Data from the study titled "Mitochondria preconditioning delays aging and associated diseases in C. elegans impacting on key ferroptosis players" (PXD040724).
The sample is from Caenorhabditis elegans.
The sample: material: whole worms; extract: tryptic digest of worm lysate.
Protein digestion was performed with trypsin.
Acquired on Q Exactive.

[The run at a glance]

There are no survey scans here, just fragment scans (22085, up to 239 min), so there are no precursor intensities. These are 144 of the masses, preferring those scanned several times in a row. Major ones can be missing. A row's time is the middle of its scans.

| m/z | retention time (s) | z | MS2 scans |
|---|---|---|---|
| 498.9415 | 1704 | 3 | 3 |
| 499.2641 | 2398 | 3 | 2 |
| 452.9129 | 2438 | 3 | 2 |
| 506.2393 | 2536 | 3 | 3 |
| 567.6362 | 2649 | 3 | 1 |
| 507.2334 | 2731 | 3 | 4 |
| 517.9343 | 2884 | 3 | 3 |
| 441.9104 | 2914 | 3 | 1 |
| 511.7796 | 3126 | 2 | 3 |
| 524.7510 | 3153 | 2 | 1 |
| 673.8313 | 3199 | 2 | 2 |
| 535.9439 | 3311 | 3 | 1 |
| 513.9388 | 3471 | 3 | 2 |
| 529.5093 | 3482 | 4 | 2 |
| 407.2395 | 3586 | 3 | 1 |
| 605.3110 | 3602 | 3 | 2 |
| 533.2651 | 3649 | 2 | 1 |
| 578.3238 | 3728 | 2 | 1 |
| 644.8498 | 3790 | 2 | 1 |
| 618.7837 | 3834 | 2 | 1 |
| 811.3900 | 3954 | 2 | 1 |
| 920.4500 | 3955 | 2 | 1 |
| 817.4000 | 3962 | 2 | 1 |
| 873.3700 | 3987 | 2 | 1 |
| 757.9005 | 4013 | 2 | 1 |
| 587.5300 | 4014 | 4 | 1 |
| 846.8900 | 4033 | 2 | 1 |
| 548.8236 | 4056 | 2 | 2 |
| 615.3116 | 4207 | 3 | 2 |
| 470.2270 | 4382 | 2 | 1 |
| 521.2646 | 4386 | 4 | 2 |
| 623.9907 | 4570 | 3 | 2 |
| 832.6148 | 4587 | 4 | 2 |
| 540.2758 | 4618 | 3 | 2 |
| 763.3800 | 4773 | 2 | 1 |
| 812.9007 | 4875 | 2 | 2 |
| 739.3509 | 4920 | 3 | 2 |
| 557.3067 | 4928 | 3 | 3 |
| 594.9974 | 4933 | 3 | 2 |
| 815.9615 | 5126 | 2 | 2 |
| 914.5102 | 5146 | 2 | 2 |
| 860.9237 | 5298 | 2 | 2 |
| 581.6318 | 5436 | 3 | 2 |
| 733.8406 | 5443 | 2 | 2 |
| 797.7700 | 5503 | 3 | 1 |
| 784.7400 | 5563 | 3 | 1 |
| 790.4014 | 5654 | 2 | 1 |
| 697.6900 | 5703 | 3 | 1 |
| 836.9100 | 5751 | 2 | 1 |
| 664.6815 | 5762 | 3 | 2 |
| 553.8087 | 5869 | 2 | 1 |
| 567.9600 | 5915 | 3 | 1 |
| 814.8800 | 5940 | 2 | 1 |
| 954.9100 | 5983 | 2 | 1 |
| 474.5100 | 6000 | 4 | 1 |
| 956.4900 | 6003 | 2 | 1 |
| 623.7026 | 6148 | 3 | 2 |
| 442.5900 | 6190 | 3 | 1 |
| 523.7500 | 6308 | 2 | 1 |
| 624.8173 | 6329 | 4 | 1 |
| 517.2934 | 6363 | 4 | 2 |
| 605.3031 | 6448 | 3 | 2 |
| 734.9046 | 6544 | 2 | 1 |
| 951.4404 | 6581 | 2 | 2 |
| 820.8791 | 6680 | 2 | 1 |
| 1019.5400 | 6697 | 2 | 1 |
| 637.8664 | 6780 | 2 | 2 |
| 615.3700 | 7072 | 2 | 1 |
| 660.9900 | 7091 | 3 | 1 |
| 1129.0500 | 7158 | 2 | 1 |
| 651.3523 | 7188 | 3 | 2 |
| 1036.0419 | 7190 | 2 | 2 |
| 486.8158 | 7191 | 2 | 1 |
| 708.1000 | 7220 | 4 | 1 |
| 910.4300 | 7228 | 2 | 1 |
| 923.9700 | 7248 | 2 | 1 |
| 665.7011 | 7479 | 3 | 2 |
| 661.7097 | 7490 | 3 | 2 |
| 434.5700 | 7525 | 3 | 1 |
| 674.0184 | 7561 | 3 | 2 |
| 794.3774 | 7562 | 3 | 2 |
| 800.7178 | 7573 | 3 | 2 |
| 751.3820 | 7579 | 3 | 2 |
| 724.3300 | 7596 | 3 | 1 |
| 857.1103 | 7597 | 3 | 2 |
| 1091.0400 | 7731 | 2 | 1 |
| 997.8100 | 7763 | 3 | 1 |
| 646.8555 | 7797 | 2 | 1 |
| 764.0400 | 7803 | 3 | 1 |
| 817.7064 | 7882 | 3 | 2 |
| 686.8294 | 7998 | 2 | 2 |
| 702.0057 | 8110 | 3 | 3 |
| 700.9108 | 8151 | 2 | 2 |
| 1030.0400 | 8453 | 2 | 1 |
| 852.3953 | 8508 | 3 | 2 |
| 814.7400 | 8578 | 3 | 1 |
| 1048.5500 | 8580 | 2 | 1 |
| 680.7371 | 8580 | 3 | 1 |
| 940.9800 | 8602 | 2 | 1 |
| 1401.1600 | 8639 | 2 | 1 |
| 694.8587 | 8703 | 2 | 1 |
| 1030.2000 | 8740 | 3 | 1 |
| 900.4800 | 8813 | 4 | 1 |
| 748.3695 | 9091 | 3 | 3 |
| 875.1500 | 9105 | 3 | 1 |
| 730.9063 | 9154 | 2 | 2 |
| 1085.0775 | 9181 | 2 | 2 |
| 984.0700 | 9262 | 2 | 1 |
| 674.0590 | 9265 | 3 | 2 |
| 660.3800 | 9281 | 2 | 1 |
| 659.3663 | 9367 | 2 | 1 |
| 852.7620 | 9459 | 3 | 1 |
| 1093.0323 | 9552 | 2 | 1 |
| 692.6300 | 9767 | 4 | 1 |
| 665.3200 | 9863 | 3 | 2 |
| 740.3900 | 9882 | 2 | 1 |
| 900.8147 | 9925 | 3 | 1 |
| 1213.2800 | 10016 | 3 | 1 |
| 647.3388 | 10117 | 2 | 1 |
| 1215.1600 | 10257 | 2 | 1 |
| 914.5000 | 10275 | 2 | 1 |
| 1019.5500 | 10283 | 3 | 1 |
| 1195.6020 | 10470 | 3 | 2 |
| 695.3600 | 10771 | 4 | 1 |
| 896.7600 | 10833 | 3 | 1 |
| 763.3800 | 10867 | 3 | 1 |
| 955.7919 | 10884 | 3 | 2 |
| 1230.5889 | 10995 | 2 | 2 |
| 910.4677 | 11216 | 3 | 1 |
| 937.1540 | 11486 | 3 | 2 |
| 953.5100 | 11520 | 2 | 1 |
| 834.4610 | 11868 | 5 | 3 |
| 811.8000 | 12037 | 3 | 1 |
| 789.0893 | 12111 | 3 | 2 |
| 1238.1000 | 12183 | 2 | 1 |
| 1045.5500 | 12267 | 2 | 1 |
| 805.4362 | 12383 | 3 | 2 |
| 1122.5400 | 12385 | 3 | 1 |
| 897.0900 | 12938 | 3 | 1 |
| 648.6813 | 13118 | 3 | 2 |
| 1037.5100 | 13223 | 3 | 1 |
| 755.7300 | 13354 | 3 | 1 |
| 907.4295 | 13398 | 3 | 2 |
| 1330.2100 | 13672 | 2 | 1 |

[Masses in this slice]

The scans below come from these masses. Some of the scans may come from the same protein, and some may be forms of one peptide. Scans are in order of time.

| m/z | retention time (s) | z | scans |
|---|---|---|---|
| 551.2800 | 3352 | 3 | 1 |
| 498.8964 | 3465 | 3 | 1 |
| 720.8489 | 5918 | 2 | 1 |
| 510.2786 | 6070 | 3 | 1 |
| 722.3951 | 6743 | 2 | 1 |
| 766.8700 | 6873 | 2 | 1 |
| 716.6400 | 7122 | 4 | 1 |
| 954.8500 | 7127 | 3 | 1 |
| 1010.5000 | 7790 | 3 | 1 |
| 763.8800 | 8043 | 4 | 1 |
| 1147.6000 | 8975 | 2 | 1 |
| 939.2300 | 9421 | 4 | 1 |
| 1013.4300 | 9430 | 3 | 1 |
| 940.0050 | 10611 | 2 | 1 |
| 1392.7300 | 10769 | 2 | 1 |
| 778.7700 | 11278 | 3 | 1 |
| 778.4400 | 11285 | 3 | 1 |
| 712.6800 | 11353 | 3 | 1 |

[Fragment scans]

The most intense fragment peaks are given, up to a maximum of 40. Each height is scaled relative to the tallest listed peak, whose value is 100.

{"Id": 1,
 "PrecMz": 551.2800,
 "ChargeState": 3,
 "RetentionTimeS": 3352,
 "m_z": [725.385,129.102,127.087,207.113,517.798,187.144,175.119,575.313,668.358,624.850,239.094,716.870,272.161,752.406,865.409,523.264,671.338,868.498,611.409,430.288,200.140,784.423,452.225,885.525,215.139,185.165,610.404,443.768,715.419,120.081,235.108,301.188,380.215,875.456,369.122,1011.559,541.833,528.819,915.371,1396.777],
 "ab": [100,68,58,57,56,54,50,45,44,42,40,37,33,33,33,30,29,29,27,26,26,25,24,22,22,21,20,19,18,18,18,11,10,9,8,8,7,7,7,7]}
Matched peaks: 175.119 (y1 +R); 380.215 (y6++); 517.798 (y8++ +FK); 575.313 (y9++ +D); 624.850 (y10++ +V); 668.358 (y11++ +S); 725.385 (y12++ +N); 716.870 (y12-NH3++); 120.081 (F immonium)
Rank 1: AMNSVDFKPSRPFR, probable

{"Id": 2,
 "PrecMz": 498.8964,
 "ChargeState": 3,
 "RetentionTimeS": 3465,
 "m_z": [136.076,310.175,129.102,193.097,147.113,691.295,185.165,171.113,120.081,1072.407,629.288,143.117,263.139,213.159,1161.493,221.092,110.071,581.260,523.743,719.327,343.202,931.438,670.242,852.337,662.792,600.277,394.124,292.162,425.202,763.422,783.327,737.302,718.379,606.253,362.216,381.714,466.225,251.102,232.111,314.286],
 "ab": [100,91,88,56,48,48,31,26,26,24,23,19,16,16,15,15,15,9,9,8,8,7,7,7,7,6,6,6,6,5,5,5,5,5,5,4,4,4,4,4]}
Matched peaks: 147.113 (y1 +K); 310.175 (y2 +Y); 425.202 (y3 +D); 629.288 (y5 +GF); 931.438 (y8 +SSK); 466.225 (y8++); 523.743 (y9++ +D); 1161.493 (y10 +D); 581.260 (y10++); 662.792 (y11++ +Y); 691.295 (y12++ +G); 171.113 (b2 +IG); 129.102 (y1-H2O); 143.117 (a2); 193.097 (int(GY-CO)); 221.092 (int(GY)); 394.124 (int(YDD)); 120.081 (F immonium); 136.076 (Y immonium)
Rank 1: IGYDDSSKGFDYK, secure

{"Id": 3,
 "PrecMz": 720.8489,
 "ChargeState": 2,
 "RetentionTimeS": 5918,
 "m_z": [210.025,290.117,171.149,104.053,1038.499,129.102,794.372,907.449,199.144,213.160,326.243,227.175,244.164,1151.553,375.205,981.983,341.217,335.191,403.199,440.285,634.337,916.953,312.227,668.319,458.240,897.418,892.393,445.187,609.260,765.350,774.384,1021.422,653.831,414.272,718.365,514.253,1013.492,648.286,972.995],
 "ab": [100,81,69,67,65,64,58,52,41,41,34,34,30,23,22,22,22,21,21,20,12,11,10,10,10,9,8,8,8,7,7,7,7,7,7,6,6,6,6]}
Matched peaks: 335.191 (y3 +TSK); 634.337 (y6 +GEI); 794.372 (y7 +C[Carbamidomethyl]); 907.449 (y8 +L); 1038.499 (y9 +M); 290.117 (b3 +TGM); 403.199 (b4 +I); 129.102 (y1-H2O); 375.205 (a4); 104.053 (M immonium)
Rank 1: TGMIMLC[Carbamidomethyl]GEITSK, secure

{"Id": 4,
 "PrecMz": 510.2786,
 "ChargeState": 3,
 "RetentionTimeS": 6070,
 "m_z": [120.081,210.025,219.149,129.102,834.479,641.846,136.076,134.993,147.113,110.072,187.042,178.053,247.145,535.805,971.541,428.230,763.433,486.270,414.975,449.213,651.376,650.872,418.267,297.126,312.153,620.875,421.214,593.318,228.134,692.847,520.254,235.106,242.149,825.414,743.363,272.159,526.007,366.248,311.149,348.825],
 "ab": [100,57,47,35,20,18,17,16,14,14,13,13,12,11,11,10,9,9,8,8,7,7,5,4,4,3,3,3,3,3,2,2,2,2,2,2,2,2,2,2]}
Matched peaks: 147.113 (y1 +K); 418.267 (y4 +TGI); 763.433 (y7 +TMI); 834.479 (y8 +A); 971.541 (y9 +H); 486.270 (y9++); 535.805 (y10++ +V); 593.318 (y11++ +D); 641.846 (y12++ +P); 428.230 (y12+++); 247.145 (b2 +VF); 129.102 (y1-H2O); 219.149 (a2); 272.159 (int(ITG)); 312.153 (int(PDV)); 449.213 (int(PDVH)); 520.254 (int(PDVHA)); 110.072 (H immonium); 120.081 (F immonium)
Rank 1: VFPDVHATMITGIK, secure

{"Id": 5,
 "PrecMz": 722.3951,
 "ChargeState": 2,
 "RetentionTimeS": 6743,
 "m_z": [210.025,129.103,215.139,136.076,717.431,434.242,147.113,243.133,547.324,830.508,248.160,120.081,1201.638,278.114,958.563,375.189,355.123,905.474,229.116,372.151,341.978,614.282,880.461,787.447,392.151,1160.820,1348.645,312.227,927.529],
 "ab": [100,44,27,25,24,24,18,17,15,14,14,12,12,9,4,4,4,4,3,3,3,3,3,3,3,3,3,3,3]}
Matched peaks: 147.113 (y1 +K); 248.160 (y2 +T); 434.242 (y3 +W); 547.324 (y4 +I); 717.431 (y6 +GI); 830.508 (y7 +L); 958.563 (y8 +Q); 1201.638 (y10 +DQ); 243.133 (b2 +IE); 614.282 (b5 +DQQ); 129.103 (y1-H2O); 215.139 (a2); 372.151 (int(DQQ))
Rank 1: IEDQQLGIIWTK, secure

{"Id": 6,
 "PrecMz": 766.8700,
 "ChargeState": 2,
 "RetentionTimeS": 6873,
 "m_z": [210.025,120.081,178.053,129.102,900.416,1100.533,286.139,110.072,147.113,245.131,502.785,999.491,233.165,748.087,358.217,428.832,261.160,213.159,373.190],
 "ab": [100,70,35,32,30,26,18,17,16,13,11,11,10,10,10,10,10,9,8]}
Matched peaks: 147.113 (y1 +K); 900.416 (y7); 999.491 (y8 +V); 1100.533 (y9 +T); 286.139 (b3 +GDL); 129.102 (y1-H2O); 233.165 (int(LF-CO)); 261.160 (int(LF)); 110.072 (H immonium); 120.081 (F immonium)
Rank 1: GDLFTVSWDDHLK, probable

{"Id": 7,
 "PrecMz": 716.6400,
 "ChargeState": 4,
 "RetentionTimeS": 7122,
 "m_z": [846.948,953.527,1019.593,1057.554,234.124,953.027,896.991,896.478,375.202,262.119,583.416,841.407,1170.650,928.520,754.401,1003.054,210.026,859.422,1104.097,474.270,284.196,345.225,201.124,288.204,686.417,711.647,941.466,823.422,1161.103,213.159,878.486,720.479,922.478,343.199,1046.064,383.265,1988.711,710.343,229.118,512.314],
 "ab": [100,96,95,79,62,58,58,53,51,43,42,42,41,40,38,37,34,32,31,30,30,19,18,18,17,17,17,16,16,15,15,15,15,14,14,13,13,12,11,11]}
Matched peaks: 583.416 (y5); 720.479 (y6 +H); 1019.593 (y9 +PSD); 846.948 (y14++); 896.478 (y15++ +V); 953.027 (y16++ +I); 1046.064 (y18++ +SV); 343.199 (b4); 859.422 (b9); 1170.650 (b12 +VIV); 922.478 (b17++); 841.407 (b9-H2O); 941.466 (b10-NH3); 953.527 (y16++ M+1)
Rank 1: LATGSLDNSVIVWNMNKPSDHPIIIK isolated at M+1, probable

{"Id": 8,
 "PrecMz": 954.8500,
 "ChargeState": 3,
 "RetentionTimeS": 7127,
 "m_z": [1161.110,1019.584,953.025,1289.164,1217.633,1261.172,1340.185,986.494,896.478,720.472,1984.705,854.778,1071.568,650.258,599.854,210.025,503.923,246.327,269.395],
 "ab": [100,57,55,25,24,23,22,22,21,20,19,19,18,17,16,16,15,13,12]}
Matched peaks: 720.472 (y6); 1019.584 (y9 +PSD); 896.478 (y15++); 953.025 (y16++ +I); 1289.164 (y23++); 1071.568 (b11)
Rank 1: LATGSLDNSVIVWNMNKPSDHPIIIK, uncertain

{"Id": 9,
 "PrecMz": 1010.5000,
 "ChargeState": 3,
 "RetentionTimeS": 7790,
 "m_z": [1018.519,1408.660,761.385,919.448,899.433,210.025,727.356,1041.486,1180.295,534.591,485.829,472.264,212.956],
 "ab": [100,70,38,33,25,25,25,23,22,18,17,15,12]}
Matched peaks: 761.385 (y7); 919.448 (y9 +SA); 1018.519 (y10 +V); 1041.486 (b11); 727.356 (b14++ +IWL); 899.433 (b17++ +NET)
Rank 1: GAHAMSSVNSVIWLNETTIVSAGQDSNIK, uncertain

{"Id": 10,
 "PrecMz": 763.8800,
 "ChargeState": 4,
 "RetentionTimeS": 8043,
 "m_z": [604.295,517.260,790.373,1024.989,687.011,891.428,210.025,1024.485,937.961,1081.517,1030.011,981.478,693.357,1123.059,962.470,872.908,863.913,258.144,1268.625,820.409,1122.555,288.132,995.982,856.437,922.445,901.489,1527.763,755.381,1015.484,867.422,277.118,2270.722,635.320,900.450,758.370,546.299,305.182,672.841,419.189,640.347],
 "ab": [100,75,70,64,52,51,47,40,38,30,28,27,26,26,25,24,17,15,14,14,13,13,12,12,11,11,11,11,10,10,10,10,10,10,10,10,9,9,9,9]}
Matched peaks: 305.182 (y3 +GTK); 517.260 (y5 +PD); 604.295 (y6 +S); 790.373 (y7 +W); 891.428 (y8 +T); 258.144 (b3 +TGV); 872.908 (b17++); 922.445 (b18++ +V); 995.982 (b19++ +F); 1024.485 (b20++ +G); 863.913 (b17-H2O++); 1015.484 (b20-H2O++); 1122.555 (b22-H2O++); 277.118 (int(FE)); 288.132 (int(TW)); 1024.989 (b20++ M+1); 1123.059 (b22-H2O++ M+1)
Rank 1: TGVFEDDSLKNVAHSGSVFGLTWSPDGTK isolated at M+1, probable

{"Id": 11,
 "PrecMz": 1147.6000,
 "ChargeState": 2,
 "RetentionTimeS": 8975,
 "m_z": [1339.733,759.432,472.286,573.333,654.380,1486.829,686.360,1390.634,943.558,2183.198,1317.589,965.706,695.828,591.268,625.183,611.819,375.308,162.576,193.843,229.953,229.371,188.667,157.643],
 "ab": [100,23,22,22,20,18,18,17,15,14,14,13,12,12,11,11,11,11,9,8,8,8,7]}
Matched peaks: -
Rank 1: unidentified

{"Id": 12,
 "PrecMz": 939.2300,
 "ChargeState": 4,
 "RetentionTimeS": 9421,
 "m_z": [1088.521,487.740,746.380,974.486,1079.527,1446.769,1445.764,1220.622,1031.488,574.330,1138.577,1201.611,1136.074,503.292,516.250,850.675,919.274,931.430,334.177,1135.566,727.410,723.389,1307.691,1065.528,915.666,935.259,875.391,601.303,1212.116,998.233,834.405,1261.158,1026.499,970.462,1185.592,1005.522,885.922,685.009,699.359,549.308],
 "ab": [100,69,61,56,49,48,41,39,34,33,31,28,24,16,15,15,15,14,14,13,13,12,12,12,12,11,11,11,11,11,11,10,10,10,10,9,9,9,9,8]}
Matched peaks: 503.292 (y5); 574.330 (y6 +A); 746.380 (y8 +GD); 487.740 (y10++ +PM); 1031.488 (y11 +G); 516.250 (y11++); 1088.521 (y12 +G); 1201.611 (y13 +I); 601.303 (y13++); 1220.622 (b22++); 549.308 (b6-NH3); 1005.522 (b10-NH3); 1138.577 (b21-NH3++); 1212.116 (b22-NH3++)
Rank 1: AVIPANLIDDKTIYHLNPC[Carbamidomethyl]GSFIIGGPMGDAGLTGR, uncertain

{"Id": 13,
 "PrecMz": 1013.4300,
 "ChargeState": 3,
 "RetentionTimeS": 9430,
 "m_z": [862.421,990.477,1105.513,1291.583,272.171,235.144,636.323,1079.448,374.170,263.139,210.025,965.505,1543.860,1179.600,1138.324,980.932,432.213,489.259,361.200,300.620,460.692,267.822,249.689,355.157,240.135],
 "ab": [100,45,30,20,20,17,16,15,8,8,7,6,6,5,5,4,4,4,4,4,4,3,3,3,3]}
Matched peaks: 361.200 (y2 +WR); 489.259 (y3 +Q); 636.323 (y4 +F); 862.421 (y6 +PE); 990.477 (y8 +GA); 1105.513 (y9 +D); 1291.583 (y10 +W); 263.139 (b2 +VY); 1079.448 (b9); 374.170 (b3-H2O); 235.144 (a2)
Rank 1: VYEDEDEKAPFEMYWDGAPEFQWR isolated at M+1, probable

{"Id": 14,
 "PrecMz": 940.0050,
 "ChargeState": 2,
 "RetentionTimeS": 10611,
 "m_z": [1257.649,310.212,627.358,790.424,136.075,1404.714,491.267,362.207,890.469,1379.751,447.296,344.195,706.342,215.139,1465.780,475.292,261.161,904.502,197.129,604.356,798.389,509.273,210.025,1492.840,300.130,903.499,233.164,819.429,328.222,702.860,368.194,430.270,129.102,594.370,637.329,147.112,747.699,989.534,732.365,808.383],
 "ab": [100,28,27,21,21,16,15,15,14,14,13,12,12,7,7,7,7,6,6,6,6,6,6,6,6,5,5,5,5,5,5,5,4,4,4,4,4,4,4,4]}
Matched peaks: 147.112 (y1 +K); 706.342 (y6); 819.429 (y7 +I); 1257.649 (y12); 1404.714 (y13 +F); 702.860 (y13++); 215.139 (b2 +LT); 328.222 (b3 +L); 475.292 (b4 +F); 890.469 (b8); 989.534 (b9 +V); 129.102 (y1-H2O); 197.129 (b2-H2O); 310.212 (b3-H2O); 447.296 (a4); 233.164 (int(LF-CO)); 261.161 (int(LF)); 344.195 (int(TLF-H2O)); 362.207 (int(TLF)); 368.194 (int(PGNV)); 509.273 (int(TLFF))
Rank 1: LTLFFPGNVAIMDEALK, secure

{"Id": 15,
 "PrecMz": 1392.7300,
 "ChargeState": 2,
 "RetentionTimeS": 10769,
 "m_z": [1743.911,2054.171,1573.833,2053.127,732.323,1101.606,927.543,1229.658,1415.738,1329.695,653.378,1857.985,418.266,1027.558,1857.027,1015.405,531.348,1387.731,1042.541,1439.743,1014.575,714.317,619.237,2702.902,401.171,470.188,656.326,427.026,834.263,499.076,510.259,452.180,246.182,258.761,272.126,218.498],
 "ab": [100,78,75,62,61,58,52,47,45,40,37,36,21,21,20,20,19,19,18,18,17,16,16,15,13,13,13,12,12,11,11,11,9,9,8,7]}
Matched peaks: -
Rank 1: unknown

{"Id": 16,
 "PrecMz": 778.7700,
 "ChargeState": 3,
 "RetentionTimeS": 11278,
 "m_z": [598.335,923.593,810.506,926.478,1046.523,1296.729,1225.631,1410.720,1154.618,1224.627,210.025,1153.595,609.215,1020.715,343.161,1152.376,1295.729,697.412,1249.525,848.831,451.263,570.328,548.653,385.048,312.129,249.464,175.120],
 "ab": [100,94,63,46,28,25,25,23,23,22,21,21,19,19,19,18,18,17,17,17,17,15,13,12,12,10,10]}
Matched peaks: 175.120 (y1 +R); 451.263 (y3 +IY); 598.335 (y4 +F); 1153.595 (y9); 1224.627 (y10 +A); 1410.720 (y11 +W); 697.412 (b6); 810.506 (b7 +L); 923.593 (b8 +L); 1295.729 (b11 +WAD); 343.161 (int(IDN)); 1225.631 (y10 M+1); 1296.729 (b11 M+1)
Rank 1: KLIIDNLLWADLNNVFIYR isolated at M+1, probable or KLIIDNLLWADLNN[Deamidated]VFIYR, outside chance
The extra dalton could be deamidation or an isotope peak.

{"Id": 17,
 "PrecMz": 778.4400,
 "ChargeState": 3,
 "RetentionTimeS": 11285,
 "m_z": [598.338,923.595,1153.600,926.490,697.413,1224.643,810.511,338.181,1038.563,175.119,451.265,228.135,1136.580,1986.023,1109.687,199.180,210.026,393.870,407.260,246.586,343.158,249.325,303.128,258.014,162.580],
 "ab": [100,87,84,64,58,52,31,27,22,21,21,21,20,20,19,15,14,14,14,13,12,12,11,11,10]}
Matched peaks: 175.119 (y1 +R); 338.181 (y2 +Y); 451.265 (y3 +I); 598.338 (y4 +F); 1038.563 (y8); 1153.600 (y9 +D); 1224.643 (y10 +A); 810.511 (b7); 923.595 (b8 +L); 1109.687 (b9 +W); 1136.580 (y9-NH3); 228.135 (int(NL))
Rank 1: KLIIDNLLWADLNNVFIYR, secure

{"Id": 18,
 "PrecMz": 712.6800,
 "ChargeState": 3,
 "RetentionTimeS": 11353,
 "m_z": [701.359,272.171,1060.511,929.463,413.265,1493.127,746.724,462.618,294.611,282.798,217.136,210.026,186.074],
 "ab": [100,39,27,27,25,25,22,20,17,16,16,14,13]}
Matched peaks: 272.171 (y2 +PR); 701.359 (y6); 929.463 (y8 +DI); 1060.511 (y9 +M); 217.136 (a2)
Rank 1: MINDFGWVIMDIAQTEPR, uncertain

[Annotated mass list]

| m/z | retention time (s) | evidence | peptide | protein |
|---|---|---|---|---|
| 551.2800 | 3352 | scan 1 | AMNSVDFKPSRPFR | unc-78 |
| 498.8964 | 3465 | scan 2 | IGYDDSSKGFDYK | sams-3 (or a close relative) |
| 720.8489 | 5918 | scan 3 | TGMIMLC[Carbamidomethyl]GEITSK | sams-3 (or a close relative) |
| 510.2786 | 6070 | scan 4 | VFPDVHATMITGIK | unc-78 |
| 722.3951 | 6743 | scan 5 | IEDQQLGIIWTK | unc-78 |
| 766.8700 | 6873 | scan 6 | GDLFTVSWDDHLK | unc-78 |
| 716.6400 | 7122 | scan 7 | LATGSLDNSVIVWNMNKPSDHPIIIK isolated at M+1 | unc-78 |
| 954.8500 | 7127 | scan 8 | LATGSLDNSVIVWNMNKPSDHPIIIK (uncertain) | unc-78, if the peptide is right |
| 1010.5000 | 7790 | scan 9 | GAHAMSSVNSVIWLNETTIVSAGQDSNIK (uncertain) | unc-78, if the peptide is right |
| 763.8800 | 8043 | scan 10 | TGVFEDDSLKNVAHSGSVFGLTWSPDGTK isolated at M+1 | unc-78 |
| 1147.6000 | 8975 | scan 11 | unlabelled | - |
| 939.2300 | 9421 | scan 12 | AVIPANLIDDKTIYHLNPC[Carbamidomethyl]GSFIIGGPMGDAGLTGR (uncertain) | sams-3 (or a close relative), if the peptide is right |
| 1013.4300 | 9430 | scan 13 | VYEDEDEKAPFEMYWDGAPEFQWR isolated at M+1 | hrpu-2 |
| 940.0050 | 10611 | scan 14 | LTLFFPGNVAIMDEALK | hrpu-2 |
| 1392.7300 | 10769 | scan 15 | unlabelled | - |
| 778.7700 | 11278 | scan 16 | KLIIDNLLWADLNNVFIYR isolated at M+1 | hrpu-2 |
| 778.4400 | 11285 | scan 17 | KLIIDNLLWADLNNVFIYR | hrpu-2 |
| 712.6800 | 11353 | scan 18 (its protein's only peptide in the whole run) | MINDFGWVIMDIAQTEPR (uncertain) | ketn-1, if the peptide is right (rests on one peptide) |

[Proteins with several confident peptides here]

- Scans 1, 4, 5, 6, 7 and 10: 6 peptides of Actin-interacting protein 1 (unc-78, Q11176). These scans cover residues 149-162, 225-253, 283-294, 361-374, 379-391 and 551-576 of its 611 residues. Scans 8 and 9 may belong here too.
- Scans 2 and 3: 2 peptides of Probable S-adenosylmethionine synthase 3 (sams-3, P50305). These scans cover residues 50-62 and 78-90 of its 404 residues. Each could also come from a close relative. Scan 12 may belong here too.
- Scans 13, 14, 16 and 17: 3 peptides of RRM domain-containing protein (hrpu-2, G4SPY0). These scans cover residues 232-255, 265-283 and 311-327 of its 678 residues.